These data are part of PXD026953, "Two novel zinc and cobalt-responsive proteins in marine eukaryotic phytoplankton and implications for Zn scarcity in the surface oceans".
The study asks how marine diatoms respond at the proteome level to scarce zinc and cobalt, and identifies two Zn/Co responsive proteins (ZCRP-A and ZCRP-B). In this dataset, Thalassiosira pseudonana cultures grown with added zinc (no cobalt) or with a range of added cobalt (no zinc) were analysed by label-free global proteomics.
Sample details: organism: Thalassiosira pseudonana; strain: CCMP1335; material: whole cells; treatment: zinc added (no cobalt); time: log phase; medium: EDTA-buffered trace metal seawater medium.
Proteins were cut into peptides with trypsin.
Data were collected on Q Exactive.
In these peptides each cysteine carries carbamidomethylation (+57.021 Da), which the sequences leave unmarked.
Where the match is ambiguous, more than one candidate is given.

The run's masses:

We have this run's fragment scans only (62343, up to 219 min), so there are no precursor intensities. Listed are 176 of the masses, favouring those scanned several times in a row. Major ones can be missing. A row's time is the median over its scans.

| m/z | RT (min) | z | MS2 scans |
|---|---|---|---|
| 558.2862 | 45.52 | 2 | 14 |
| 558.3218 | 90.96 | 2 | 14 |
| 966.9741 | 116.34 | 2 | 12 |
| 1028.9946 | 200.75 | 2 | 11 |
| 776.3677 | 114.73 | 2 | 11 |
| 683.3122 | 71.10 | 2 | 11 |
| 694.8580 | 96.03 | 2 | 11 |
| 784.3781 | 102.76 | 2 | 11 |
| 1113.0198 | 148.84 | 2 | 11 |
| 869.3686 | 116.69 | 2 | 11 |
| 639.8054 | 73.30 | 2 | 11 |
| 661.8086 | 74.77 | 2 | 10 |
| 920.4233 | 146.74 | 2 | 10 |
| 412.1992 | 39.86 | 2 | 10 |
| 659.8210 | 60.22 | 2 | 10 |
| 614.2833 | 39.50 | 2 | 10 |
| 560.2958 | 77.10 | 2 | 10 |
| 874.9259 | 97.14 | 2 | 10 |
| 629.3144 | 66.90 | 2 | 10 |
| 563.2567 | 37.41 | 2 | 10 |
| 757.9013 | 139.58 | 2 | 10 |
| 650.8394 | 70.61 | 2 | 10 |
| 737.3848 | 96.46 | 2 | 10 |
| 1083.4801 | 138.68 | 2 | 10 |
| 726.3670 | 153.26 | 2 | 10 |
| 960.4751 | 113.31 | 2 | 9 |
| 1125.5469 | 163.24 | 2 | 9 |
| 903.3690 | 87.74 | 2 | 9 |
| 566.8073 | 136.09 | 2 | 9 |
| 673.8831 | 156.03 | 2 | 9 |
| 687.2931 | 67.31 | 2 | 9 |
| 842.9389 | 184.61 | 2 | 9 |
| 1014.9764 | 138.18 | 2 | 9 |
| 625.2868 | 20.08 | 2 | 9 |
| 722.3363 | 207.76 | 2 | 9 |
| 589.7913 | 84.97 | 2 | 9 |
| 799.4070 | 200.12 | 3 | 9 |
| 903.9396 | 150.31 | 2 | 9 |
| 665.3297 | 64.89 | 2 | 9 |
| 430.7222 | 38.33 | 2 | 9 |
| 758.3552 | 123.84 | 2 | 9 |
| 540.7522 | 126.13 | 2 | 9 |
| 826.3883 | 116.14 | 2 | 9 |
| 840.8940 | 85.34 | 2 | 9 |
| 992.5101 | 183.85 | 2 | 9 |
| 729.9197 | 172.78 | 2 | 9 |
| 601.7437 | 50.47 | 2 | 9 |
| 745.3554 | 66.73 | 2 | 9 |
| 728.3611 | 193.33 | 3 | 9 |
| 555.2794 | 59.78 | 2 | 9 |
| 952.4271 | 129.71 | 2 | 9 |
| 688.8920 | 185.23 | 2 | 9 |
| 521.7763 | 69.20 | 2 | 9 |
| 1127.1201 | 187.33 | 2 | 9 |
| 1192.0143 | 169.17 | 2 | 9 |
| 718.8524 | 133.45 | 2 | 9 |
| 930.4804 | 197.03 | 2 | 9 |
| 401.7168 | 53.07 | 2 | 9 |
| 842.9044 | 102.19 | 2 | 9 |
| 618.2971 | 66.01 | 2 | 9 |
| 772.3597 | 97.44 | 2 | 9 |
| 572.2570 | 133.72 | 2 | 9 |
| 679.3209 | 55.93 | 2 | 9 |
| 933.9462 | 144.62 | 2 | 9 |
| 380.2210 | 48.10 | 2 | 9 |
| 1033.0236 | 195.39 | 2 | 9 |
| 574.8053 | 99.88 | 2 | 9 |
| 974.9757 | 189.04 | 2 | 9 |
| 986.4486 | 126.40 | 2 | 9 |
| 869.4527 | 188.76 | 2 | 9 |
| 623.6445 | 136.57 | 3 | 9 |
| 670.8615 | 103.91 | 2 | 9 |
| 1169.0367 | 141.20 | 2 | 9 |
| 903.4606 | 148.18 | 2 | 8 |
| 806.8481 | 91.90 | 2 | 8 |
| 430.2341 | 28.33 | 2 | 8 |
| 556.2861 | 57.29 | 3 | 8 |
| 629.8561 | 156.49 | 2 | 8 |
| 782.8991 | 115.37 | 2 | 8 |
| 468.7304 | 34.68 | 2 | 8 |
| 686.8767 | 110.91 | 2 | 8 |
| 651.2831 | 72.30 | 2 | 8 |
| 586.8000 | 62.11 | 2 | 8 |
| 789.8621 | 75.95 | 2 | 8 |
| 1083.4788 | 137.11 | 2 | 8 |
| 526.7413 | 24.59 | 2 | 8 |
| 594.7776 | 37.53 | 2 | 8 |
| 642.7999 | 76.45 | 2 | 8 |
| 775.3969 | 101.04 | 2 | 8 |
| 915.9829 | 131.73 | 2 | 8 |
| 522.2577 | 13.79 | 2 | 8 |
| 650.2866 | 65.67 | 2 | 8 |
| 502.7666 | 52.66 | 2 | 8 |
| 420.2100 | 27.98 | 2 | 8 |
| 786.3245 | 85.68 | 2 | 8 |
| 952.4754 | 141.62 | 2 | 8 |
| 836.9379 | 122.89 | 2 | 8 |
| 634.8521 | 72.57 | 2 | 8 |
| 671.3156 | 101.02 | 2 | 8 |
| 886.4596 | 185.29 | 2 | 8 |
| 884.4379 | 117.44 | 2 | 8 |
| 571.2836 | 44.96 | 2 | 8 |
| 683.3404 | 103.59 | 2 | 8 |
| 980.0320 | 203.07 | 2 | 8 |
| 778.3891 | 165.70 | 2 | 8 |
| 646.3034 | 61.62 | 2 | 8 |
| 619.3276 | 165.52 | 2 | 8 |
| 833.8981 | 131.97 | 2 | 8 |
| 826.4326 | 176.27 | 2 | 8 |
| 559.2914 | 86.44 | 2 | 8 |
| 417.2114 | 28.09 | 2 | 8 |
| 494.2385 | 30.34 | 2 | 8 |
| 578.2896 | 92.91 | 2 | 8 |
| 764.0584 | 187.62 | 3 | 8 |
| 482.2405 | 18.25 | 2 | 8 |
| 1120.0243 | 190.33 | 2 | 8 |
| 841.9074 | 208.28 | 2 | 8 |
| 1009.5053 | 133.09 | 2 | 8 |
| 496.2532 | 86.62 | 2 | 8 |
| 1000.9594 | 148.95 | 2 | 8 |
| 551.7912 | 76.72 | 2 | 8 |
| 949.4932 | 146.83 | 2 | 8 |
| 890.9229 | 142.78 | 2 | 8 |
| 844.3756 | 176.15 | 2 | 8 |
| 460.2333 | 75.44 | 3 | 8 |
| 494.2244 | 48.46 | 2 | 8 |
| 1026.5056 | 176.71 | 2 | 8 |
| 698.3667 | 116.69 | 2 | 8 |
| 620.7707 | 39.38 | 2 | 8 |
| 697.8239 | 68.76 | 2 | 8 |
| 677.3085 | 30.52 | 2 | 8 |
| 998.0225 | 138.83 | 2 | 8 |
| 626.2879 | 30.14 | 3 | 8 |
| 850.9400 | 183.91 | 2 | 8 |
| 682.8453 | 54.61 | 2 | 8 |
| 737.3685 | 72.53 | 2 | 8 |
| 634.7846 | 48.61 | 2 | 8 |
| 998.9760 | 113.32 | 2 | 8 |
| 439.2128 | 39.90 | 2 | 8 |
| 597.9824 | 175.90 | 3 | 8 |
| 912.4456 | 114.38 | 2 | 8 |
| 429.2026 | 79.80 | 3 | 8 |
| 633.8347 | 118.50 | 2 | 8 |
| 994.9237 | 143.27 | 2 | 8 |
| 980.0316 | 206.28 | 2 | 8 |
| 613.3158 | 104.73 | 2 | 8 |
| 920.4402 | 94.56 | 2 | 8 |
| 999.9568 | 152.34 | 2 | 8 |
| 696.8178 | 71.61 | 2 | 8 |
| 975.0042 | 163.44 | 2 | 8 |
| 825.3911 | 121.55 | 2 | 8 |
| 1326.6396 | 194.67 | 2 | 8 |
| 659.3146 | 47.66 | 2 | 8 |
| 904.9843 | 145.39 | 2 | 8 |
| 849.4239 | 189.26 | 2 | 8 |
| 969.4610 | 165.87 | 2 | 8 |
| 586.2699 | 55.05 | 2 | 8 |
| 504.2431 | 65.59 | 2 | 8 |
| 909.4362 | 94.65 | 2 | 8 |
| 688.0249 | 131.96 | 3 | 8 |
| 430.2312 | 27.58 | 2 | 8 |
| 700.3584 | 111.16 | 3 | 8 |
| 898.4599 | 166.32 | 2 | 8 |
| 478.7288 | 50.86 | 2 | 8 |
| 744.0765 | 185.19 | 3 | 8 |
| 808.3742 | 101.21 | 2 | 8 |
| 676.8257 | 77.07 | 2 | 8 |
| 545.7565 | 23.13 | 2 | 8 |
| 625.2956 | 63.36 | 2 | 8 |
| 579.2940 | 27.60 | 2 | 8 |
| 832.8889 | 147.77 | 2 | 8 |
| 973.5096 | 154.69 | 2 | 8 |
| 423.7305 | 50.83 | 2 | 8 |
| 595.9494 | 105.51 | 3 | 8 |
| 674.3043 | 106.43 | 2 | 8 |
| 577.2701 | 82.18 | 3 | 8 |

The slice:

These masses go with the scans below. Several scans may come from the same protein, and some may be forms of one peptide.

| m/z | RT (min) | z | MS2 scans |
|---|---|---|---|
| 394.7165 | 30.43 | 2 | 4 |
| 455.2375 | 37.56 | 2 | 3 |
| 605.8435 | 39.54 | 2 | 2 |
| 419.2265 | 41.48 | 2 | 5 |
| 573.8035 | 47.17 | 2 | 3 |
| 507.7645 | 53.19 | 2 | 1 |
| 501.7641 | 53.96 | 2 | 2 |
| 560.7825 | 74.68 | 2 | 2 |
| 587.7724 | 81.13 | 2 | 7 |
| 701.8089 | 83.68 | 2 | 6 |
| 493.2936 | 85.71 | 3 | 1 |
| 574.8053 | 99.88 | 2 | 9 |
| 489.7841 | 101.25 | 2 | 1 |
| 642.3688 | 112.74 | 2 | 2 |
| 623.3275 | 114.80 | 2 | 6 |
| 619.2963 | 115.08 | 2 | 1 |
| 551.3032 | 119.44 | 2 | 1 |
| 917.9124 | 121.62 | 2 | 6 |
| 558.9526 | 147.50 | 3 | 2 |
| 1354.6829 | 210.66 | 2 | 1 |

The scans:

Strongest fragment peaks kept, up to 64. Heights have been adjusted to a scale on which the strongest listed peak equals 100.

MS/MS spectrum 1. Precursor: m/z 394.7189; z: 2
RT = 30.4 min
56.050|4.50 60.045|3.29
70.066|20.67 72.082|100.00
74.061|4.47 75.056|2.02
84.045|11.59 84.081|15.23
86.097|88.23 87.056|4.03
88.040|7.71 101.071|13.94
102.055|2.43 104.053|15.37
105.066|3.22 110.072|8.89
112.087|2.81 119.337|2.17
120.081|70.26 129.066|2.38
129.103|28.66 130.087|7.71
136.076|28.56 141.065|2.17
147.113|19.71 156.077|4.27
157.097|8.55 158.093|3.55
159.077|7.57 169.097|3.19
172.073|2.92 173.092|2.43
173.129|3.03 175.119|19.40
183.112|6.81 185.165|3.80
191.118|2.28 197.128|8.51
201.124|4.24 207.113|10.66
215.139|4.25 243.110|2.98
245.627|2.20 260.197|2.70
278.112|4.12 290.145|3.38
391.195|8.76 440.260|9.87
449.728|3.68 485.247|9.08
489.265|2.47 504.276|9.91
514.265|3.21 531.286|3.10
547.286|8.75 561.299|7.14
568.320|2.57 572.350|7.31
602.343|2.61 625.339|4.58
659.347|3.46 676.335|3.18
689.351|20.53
ID: VGQLTDR, 90%
Protein: Uncharacterized protein (THAPSDRAFT_22117, B8C148, Thalassiosira pseudonana)
Assignments:
* 72.082 = V immonium
* 74.061 = T immonium
* 84.045 = Q-NH3 immonium
* 86.097 = L/I immonium
* 88.040 = D immonium
* 101.071 = Q immonium
* 112.087 = R-NH3 immonium
* 129.103 = a2
* 157.097 = b2
* 158.093 = y1-NH3
* 175.119 = y1
* 197.128 = int LT-H2O
* 215.139 = int LT
* 290.145 = y2
* 391.195 = y3
* 504.276 = y4
* 689.351 = y6

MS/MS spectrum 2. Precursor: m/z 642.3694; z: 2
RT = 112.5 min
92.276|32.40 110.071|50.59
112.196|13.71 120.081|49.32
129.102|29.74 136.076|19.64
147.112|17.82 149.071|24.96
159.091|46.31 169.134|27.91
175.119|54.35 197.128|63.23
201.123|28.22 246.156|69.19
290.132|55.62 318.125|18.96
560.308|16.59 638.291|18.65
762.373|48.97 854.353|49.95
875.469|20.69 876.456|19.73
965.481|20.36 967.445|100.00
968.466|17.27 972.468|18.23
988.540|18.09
ID: VPVLISDSGQLR, 99%
Protein: Peptidyl-prolyl cis-trans isomerase (THAPSDRAFT_37920, B8CEA3, Thalassiosira pseudonana)
Assignments:
* 169.134 = a2
* 175.119 = y1
* 197.128 = b2
* 762.373 = y7
* 988.540 = y9

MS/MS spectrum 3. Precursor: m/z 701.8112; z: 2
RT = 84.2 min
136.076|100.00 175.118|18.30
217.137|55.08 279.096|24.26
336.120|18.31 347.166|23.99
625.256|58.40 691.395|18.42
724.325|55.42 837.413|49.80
ID: YDGTEIVYDGDR, 99%
Protein: 20 kDa chaperonin, chloroplastic (THAPSDRAFT_24914, B8CCQ7, Thalassiosira pseudonana)
Assignments:
* 136.076 = Y immonium
* 175.118 = y1
* 279.096 = b2
* 336.120 = b3
* 347.166 = y3
* 625.256 = y5
* 724.325 = y6
* 837.413 = y7

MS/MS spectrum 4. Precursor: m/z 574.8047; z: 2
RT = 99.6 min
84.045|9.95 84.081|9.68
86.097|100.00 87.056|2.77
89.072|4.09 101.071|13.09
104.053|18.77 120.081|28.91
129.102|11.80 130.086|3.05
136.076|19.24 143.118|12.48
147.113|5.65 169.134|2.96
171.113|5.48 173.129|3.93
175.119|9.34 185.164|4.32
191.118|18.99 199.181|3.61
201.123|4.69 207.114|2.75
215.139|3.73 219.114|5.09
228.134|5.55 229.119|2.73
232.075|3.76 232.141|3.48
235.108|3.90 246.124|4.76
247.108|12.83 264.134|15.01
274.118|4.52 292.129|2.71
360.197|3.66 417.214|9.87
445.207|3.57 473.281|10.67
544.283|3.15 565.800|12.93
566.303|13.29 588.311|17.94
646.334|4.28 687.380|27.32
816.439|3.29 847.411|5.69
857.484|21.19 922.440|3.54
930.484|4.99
ID: QYGIVDLQGR, 99%
Protein: Uncharacterized protein (THAPSDRAFT_8031, B8C875, Thalassiosira pseudonana)
Assignments:
* 84.045 = Q-NH3 immonium
* 86.097 = L/I immonium
* 101.071 = a1
* 136.076 = Y immonium
* 143.118 = int GI-CO
* 171.113 = int GI
* 175.119 = y1
* 201.123 = int DL-CO
* 229.119 = int DL
* 232.141 = y2
* 264.134 = a2
* 274.118 = b2-H2O
* 292.129 = b2
* 360.197 = y3
* 445.207 = b4-NH3
* 473.281 = y4
* 565.800 = p-H2O 2+
* 566.303 = p-H2O 2+ iso1
* 588.311 = y5
* 687.380 = y6
* 857.484 = y8

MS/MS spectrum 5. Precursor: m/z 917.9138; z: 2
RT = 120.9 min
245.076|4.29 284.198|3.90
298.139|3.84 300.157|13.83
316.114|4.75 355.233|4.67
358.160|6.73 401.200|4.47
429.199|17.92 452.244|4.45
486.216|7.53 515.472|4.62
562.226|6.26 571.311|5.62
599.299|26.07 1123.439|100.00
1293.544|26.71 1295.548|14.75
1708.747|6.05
ID: IADELGLPCDDECSLK, 90%
Protein: fructose-bisphosphate aldolase (ALDO2, B8BXS1, Thalassiosira pseudonana)
Assignments:
* 245.076 = int DE
* 284.198 = int LGL
* 300.157 = b3
* 316.114 = int ADE
* 358.160 = int DEL
* 429.199 = b4
* 562.226 = y9 2+
* 571.311 = a6
* 599.299 = b6
* 1123.439 = y9
* 1293.544 = y11

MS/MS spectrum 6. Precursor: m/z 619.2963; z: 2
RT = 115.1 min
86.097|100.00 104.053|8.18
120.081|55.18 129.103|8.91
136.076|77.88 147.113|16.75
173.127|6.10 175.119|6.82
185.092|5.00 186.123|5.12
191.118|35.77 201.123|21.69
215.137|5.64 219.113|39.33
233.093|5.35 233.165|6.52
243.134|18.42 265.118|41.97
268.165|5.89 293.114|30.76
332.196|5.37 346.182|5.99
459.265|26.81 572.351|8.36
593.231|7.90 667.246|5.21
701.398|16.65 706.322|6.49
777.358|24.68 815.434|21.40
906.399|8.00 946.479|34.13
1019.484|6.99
ID: AFLEALDGNCK, 99%
Protein: Porphobilinogen deaminase, chloroplastic (PbgD, B8CA57, Thalassiosira pseudonana)
Assignments:
* 86.097 = L/I immonium
* 120.081 = F immonium
* 129.103 = y1-H2O
* 147.113 = y1
* 191.118 = a2
* 215.137 = int LE-CO
* 219.113 = b2
* 243.134 = int LE
* 332.196 = b3
* 593.231 = y5
* 706.322 = y6
* 777.358 = y7
* 906.399 = y8
* 1019.484 = y9
Probable second peptide in the scan: YEMNELLNGR, charge 2, m/z 619.79; its peaks: y1 175.119, b2 293.114, y3 346.182, y4 459.265, y5 572.351, y6 701.398, y7 815.434, y8 946.479

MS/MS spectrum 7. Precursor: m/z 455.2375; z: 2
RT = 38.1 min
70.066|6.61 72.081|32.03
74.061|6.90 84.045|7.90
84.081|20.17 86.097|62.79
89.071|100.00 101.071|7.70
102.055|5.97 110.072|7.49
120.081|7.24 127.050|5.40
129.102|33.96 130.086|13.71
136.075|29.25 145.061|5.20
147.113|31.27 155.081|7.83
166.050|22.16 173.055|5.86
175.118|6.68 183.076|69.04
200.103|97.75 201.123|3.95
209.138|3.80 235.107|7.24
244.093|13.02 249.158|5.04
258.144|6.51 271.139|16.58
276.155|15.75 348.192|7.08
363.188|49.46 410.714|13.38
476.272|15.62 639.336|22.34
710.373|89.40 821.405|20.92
ID: AQAYISEK, 99%
Protein: fructose-bisphosphate aldolase (ALDO2, B8BXS1, Thalassiosira pseudonana)
Assignments:
* 84.045 = E-H2O immonium
* 84.081 = K-NH3 immonium
* 86.097 = L/I immonium
* 101.071 = Q immonium
* 102.055 = E immonium
* 129.102 = y1-H2O
* 130.086 = y1-NH3
* 136.075 = Y immonium
* 147.113 = y1
* 183.076 = b2-NH3
* 200.103 = b2
* 201.123 = int IS
* 235.107 = int AY
* 258.144 = y2-H2O
* 271.139 = b3
* 276.155 = y2
* 348.192 = int AYI
* 363.188 = y3
* 410.714 = y7-H2O 2+
* 476.272 = y4
* 639.336 = y5
* 710.373 = y6
* 821.405 = y7-NH3

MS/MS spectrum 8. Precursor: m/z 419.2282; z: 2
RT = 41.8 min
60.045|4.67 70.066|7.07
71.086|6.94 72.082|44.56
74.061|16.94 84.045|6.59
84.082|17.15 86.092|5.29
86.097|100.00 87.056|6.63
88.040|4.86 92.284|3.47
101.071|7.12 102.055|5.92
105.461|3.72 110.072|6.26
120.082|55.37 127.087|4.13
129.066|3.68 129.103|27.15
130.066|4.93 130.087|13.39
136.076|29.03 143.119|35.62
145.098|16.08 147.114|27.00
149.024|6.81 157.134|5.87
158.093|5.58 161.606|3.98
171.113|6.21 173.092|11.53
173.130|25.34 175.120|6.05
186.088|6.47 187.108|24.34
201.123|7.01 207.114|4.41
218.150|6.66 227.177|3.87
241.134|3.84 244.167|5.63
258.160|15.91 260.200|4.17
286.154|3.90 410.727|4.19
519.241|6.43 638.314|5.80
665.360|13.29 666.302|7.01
ID: no reliable match

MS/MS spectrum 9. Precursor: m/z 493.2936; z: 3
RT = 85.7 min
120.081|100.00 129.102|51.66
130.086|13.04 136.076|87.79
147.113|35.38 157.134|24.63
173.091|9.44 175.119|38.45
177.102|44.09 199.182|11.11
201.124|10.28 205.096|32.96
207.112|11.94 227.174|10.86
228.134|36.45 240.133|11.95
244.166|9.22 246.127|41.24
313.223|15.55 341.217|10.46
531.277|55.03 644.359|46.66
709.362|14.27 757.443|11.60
ID: none found

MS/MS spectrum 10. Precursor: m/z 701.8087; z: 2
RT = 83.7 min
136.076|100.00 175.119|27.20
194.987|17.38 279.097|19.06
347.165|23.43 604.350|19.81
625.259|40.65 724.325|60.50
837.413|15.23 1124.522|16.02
The same precursor as scan 3. The peaks in common include that scan's b2, y1, y3, y5, y6 and y7.
ID: YDGTEIVYDGDR, 99%
Protein: 20 kDa chaperonin, chloroplastic (THAPSDRAFT_24914, B8CCQ7, Thalassiosira pseudonana)
Assignments:
* 136.076 = Y immonium
* 175.119 = y1
* 279.097 = b2
* 347.165 = y3
* 625.259 = y5
* 724.325 = y6
* 837.413 = y7
* 1124.522 = y10

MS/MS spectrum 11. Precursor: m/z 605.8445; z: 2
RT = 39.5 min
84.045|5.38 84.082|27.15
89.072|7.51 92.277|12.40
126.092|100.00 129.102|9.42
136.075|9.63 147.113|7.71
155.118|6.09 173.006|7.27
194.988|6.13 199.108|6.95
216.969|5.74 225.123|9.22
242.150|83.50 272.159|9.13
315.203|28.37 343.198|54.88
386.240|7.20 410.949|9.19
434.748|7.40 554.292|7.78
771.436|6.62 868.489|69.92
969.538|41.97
ID: VAATPPSVIEAR, 65%; else something unlisted, 35%
Protein: Uncharacterized protein (CDEB00056_LOCUS17984, A0A7S3QD33, Chaetoceros debilis), if the peptide is right
Assignments:
* 84.045 = E-H2O immonium
* 199.108 = int TP
* 242.150 = b3
* 315.203 = a4
* 343.198 = b4
* 434.748 = y8 2+
* 771.436 = y7
* 868.489 = y8
* 969.538 = y9

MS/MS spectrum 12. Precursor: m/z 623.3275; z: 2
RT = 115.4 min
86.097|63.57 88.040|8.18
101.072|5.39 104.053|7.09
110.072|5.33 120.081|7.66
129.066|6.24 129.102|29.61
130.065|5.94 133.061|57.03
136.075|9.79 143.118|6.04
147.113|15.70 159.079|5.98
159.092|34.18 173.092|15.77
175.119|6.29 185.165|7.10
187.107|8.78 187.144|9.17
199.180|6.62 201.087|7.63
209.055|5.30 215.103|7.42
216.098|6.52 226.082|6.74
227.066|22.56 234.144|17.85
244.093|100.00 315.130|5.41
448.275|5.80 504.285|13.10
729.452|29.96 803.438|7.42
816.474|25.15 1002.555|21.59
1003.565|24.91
ID: DQWSPALTISK, 99%
Protein: Ubiquitin-conjugating enzyme e2-16kda, ubiquitin protein ligase (THAPSDRAFT_22432, B8C0C0, Thalassiosira pseudonana)
Assignments:
* 86.097 = L/I immonium
* 88.040 = a1
* 101.072 = Q immonium
* 129.102 = y1-H2O
* 147.113 = y1
* 159.092 = W immonium
* 216.098 = a2
* 226.082 = b2-H2O
* 227.066 = b2-NH3
* 234.144 = y2
* 244.093 = b2
* 448.275 = y4
* 729.452 = y7
* 816.474 = y8
* 1002.555 = y9
* 1003.565 = y9 iso1

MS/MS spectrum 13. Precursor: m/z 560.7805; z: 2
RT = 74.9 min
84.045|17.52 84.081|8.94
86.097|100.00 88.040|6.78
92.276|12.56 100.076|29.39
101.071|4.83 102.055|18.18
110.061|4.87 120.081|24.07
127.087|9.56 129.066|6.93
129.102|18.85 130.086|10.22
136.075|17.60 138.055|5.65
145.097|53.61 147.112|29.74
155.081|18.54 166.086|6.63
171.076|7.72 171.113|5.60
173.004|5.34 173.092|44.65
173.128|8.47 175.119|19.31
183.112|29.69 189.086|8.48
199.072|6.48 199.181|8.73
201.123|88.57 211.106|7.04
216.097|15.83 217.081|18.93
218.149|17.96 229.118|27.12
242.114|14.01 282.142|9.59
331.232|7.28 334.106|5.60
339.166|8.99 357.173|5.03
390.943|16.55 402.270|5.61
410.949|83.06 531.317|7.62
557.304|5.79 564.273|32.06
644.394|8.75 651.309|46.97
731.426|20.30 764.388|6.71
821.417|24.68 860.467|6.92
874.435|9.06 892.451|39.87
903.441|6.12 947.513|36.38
ID: EVAGLSPYER, 90%
Protein: 60S ribosomal protein L36 (RL36, B8BZT3, Thalassiosira pseudonana)
Assignments:
* 84.045 = E-H2O immonium
* 86.097 = L/I immonium
* 101.071 = int AG-CO
* 102.055 = a1
* 129.066 = int AG
* 136.075 = Y immonium
* 171.113 = int VA
* 175.119 = y1
* 201.123 = a2
* 211.106 = b2-H2O
* 229.118 = b2
* 282.142 = b3-H2O
* 339.166 = b4-H2O
* 357.173 = b4
* 557.304 = b6
* 564.273 = y4
* 651.309 = y5
* 764.388 = y6
* 821.417 = y7
* 874.435 = y8-H2O
* 892.451 = y8
Probable second peptide in the scan: ATSESLEAIAK, charge 2, m/z 560.30; its peaks: y1 147.112, b2 173.092, y2 218.149, y3 331.232, y4 402.270, y5 531.317, y6 644.394, y7 731.426, y8 860.467

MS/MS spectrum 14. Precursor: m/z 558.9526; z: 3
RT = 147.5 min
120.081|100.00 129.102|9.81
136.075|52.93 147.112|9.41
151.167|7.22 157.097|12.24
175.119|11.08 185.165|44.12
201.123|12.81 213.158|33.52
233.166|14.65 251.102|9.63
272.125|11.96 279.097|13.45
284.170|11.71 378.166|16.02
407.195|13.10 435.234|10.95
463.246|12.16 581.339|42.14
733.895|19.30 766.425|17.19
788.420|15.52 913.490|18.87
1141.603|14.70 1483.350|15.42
ID: VGDYVDIFANPSIHK, 99%
Protein: RL21, ribosomal protein 21, 60S large ribosomal subunit (RL21, B5YNM6, Thalassiosira pseudonana)
Assignments:
* 120.081 = F immonium
* 129.102 = a2
* 136.075 = Y immonium
* 147.112 = y1
* 157.097 = b2
* 201.123 = int SI
* 251.102 = int DY-CO
* 272.125 = b3
* 279.097 = int DY
* 284.170 = y2
* 378.166 = int DYV
* 435.234 = int PSIH
* 581.339 = y5
* 766.425 = y7
* 913.490 = y8
* 1141.603 = y10

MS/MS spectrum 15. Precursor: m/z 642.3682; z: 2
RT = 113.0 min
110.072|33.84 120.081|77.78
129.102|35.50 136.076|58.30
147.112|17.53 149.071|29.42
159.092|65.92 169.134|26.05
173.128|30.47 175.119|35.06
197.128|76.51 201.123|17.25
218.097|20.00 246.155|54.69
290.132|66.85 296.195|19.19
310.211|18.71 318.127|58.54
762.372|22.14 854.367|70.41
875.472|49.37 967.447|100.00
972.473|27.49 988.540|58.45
The same precursor as scan 2. Recurring here: that scan's b2, y1, y7 and y9.
ID: VPVLISDSGQLR, 90%
Protein: Peptidyl-prolyl cis-trans isomerase (THAPSDRAFT_37920, B8CEA3, Thalassiosira pseudonana)
Assignments:
* 169.134 = a2
* 175.119 = y1
* 197.128 = b2
* 296.195 = b3
* 310.211 = int PVL
* 762.372 = y7
* 988.540 = y9

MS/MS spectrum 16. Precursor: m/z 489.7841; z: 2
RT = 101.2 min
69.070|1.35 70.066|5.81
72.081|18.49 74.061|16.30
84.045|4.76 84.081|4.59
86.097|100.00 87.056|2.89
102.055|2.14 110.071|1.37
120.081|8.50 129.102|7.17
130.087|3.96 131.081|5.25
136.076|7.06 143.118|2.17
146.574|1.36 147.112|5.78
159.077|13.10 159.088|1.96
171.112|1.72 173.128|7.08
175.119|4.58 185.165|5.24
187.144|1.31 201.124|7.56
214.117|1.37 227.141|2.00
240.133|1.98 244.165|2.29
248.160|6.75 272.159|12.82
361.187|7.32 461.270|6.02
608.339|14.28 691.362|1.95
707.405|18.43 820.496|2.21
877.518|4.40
ID: TGIVFNVTK, 99%
Protein: RL21, ribosomal protein 21, 60S large ribosomal subunit (RL21, B5YNM6, Thalassiosira pseudonana)
Assignments:
* 72.081 = V immonium
* 74.061 = a1
* 84.081 = K-NH3 immonium
* 86.097 = L/I immonium
* 87.056 = N immonium
* 120.081 = F immonium
* 129.102 = y1-H2O
* 130.087 = y1-NH3
* 131.081 = a2
* 143.118 = int GI-CO
* 147.112 = y1
* 159.077 = b2
* 171.112 = int GI
* 173.128 = int VT-CO
* 201.124 = int VT
* 214.117 = int NV
* 244.165 = a3
* 248.160 = y2
* 272.159 = b3
* 361.187 = int VFN
* 461.270 = y4
* 608.339 = y5
* 707.405 = y6
* 820.496 = y7
* 877.518 = y8

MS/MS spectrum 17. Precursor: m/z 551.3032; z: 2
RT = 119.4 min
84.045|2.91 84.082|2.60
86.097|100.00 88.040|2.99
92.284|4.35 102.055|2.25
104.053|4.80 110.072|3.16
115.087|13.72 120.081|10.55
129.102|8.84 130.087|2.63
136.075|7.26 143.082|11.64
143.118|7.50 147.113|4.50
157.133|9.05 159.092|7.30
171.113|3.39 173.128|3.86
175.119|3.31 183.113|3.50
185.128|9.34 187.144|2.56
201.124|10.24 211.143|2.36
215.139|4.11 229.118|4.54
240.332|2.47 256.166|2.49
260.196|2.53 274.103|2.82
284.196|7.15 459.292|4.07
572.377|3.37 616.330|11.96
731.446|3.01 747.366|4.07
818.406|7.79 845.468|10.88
ID: GLIAMPDGSLK, 99%
Protein: Porphobilinogen deaminase, chloroplastic (PbgD, B8CA57, Thalassiosira pseudonana)
Assignments:
* 84.082 = K-NH3 immonium
* 86.097 = L/I immonium
* 88.040 = D immonium
* 104.053 = M immonium
* 129.102 = y1-H2O
* 130.087 = y1-NH3
* 143.118 = a2
* 147.113 = y1
* 157.133 = int IA-CO
* 171.113 = b2
* 173.128 = int SL-CO
* 183.113 = int SL-H2O
* 185.128 = int IA
* 201.124 = int SL
* 260.196 = y2
* 284.196 = b3
* 616.330 = y6
* 747.366 = y7
* 818.406 = y8
Probable second peptide in the scan: AALDSAIAQLK, charge 2, m/z 550.82; its peaks: b2 143.082, b3 256.166, y4 459.292, y5 572.377, y8 845.468

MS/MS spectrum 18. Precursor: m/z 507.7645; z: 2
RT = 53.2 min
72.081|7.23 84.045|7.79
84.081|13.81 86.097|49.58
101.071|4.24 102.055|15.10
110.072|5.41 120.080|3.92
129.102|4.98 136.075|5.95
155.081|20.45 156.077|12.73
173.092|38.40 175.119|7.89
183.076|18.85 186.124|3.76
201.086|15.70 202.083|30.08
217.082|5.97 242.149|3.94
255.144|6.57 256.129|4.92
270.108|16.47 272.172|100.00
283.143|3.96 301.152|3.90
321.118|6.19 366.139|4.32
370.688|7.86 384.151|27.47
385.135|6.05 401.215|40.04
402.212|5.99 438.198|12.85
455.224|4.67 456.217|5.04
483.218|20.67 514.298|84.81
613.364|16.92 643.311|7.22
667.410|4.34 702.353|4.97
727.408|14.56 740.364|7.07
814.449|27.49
ID: EASNVLEPR, 99%
Protein: fructose-bisphosphate aldolase (ALDO2, B8BXS1, Thalassiosira pseudonana)
Assignments:
* 72.081 = V immonium
* 84.045 = E-H2O immonium
* 86.097 = L/I immonium
* 102.055 = a1
* 173.092 = a2
* 175.119 = y1
* 183.076 = b2-H2O
* 201.086 = b2
* 202.083 = int SN
* 255.144 = y2-NH3
* 270.108 = b3-H2O
* 272.172 = y2
* 301.152 = int SNV
* 384.151 = b4-H2O
* 385.135 = b4-NH3
* 401.215 = y3
* 483.218 = b5-H2O
* 514.298 = y4
* 613.364 = y5
* 727.408 = y6
* 814.449 = y7

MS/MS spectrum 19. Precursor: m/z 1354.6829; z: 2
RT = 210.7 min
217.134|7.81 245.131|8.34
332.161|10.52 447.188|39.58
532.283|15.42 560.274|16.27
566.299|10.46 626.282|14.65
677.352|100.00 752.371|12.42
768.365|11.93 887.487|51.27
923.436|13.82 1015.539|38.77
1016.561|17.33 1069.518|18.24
ID: EGYFLAAPGGDGEITTIQPLPFSDLV selected as M+1, 60%; else something unlisted, 40%
Protein: RL21, ribosomal protein 21, 60S large ribosomal subunit (RL21, B5YNM6, Thalassiosira pseudonana), if the peptide is right
Assignments:
* 217.134 = int PF-CO
* 245.131 = int PF
* 332.161 = int PFS
* 447.188 = int PFSD
* 560.274 = int PFSDL
* 677.352 = y6
* 752.371 = b7
* 887.487 = y8
* 1015.539 = y9

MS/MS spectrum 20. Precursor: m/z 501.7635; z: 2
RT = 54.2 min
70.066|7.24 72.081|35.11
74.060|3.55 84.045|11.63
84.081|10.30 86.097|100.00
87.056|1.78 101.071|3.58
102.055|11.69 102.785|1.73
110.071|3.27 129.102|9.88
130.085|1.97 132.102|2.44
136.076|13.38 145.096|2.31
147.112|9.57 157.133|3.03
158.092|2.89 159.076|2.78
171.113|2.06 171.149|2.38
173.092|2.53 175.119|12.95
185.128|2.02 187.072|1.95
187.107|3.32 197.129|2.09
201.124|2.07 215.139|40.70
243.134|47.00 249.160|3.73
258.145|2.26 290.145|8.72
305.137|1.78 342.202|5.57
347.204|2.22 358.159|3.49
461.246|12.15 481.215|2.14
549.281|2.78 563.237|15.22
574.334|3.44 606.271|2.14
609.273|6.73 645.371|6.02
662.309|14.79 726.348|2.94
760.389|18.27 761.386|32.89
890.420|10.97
ID: LEDAINATR, 99%
Protein: Chaperonin GroEL, chloroplastic (groEL, A0T0X0, Thalassiosira pseudonana)
Assignments:
* 74.060 = T immonium
* 84.045 = E-H2O immonium
* 86.097 = L/I immonium
* 87.056 = N immonium
* 102.055 = E immonium
* 145.096 = int AT-CO
* 157.133 = int AI-CO
* 158.092 = y1-NH3
* 159.076 = int DA-CO
* 173.092 = int AT
* 175.119 = y1
* 185.128 = int AI
* 187.072 = int DA
* 215.139 = a2
* 243.134 = b2
* 347.204 = y3
* 358.159 = b3
* 461.246 = y4
* 574.334 = y5
* 645.371 = y6
* 760.389 = y7

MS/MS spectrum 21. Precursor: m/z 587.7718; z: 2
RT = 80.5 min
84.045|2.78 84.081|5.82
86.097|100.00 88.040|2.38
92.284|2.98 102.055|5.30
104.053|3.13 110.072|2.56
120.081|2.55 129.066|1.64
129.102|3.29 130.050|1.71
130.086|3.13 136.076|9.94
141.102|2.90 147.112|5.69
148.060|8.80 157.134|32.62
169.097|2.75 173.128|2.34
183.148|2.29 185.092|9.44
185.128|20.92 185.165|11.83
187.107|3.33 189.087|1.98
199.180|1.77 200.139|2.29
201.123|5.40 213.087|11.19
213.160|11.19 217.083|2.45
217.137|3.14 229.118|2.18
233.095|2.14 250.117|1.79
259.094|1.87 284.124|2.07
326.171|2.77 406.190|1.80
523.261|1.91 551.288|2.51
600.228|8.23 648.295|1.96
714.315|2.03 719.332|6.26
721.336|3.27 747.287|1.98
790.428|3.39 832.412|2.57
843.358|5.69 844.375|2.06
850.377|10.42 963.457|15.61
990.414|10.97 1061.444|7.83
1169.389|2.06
ID: IAGSVFHDAEE, 98%
Protein: Small ribosomal subunit protein eS19 (RS19, B8C3T8, Thalassiosira pseudonana)
Assignments:
* 84.045 = E-H2O immonium
* 86.097 = L/I immonium
* 88.040 = D immonium
* 102.055 = E immonium
* 110.072 = H immonium
* 120.081 = F immonium
* 129.066 = int AG
* 130.050 = y1-H2O
* 148.060 = y1
* 157.134 = a2
* 169.097 = int SV-H2O
* 185.128 = b2
* 187.107 = int SV
* 259.094 = y2-H2O
* 600.228 = y5
* 747.287 = y6
* 990.414 = y9
* 1061.444 = y10

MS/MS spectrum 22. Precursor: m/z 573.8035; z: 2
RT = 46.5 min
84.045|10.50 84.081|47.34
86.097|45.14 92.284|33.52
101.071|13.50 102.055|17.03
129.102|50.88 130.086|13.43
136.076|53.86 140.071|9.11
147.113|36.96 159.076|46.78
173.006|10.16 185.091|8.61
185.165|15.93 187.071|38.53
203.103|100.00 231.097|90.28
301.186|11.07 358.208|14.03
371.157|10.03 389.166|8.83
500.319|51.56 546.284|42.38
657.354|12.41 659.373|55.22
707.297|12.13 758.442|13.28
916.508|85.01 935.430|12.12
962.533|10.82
ID: TEGTVISTGPGK, 99%
Protein: 20 kDa chaperonin, chloroplastic (THAPSDRAFT_24914, B8CCQ7, Thalassiosira pseudonana)
Assignments:
* 84.045 = E-H2O immonium
* 84.081 = K-NH3 immonium
* 86.097 = L/I immonium
* 102.055 = E immonium
* 129.102 = y1-H2O
* 130.086 = y1-NH3
* 147.113 = y1
* 159.076 = int GT
* 187.071 = int EG
* 203.103 = a2
* 231.097 = b2
* 301.186 = y3
* 358.208 = y4
* 371.157 = b4-H2O
* 389.166 = b4
* 546.284 = y6
* 659.373 = y7
* 758.442 = y8
* 916.508 = y10

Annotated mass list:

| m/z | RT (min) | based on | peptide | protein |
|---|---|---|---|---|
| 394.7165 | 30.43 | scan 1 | VGQLTDR | Uncharacterized protein (B8C148) |
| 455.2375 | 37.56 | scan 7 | AQAYISEK | ALDO2 |
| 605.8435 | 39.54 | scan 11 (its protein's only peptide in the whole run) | VAATPPSVIEAR (uncertain) | Uncharacterized protein (A0A7S3QD33), if the peptide is right (rests on one peptide) |
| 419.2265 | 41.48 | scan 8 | unlabelled | - |
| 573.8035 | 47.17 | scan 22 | TEGTVISTGPGK | 20 kDa chaperonin, chloroplastic (B8CCQ7) |
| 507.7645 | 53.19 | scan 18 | EASNVLEPR | ALDO2 |
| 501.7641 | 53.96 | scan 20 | LEDAINATR | groEL |
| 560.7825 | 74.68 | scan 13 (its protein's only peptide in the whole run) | EVAGLSPYER | RL36 (rests on one peptide) |
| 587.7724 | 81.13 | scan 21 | IAGSVFHDAEE | RS19 |
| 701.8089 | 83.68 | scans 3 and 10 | YDGTEIVYDGDR | 20 kDa chaperonin, chloroplastic (B8CCQ7) |
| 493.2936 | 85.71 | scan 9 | unlabelled | - |
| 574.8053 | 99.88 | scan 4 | QYGIVDLQGR | Uncharacterized protein (B8C875) |
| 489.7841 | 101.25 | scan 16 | TGIVFNVTK | RL21 |
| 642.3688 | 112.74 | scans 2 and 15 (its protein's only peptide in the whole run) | VPVLISDSGQLR | Peptidyl-prolyl cis-trans isomerase (B8CEA3) (rests on one peptide) |
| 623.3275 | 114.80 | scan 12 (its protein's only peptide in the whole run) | DQWSPALTISK | Ubiquitin-conjugating enzyme e2-16kda, ubiquitin protein ligase (B8C0C0) (rests on one peptide) |
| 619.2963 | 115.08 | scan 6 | AFLEALDGNCK | PbgD |
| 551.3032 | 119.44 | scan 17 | GLIAMPDGSLK | PbgD |
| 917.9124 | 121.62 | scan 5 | IADELGLPCDDECSLK | ALDO2 |
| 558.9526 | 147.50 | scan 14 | VGDYVDIFANPSIHK | RL21 |
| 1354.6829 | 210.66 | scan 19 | EGYFLAAPGGDGEITTIQPLPFSDLV selected as M+1 (uncertain) | RL21, if the peptide is right |

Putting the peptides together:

- Scans 3, 10 and 22: 2 peptides of 20 kDa chaperonin, chloroplastic (THAPSDRAFT_24914, B8CCQ7, Thalassiosira pseudonana). These scans cover residues 79-90 and 114-125 of its 240 residues.
- Scans 5, 7 and 18: 3 peptides of fructose-bisphosphate aldolase (ALDO2, B8BXS1, Thalassiosira pseudonana). These scans cover residues 36-51, 296-303 and 421-429 of its 435 residues.
- Scans 6 and 17: 2 peptides of Porphobilinogen deaminase, chloroplastic (PbgD, B8CA57, Thalassiosira pseudonana). These scans cover residues 243-253 and 271-281 of its 330 residues.
- Scans 14 and 16: 2 peptides of RL21, ribosomal protein 21, 60S large ribosomal subunit (RL21, B5YNM6, Thalassiosira pseudonana). These scans cover residues 36-50 and 61-69 of its 162 residues. Scan 19 may belong here too.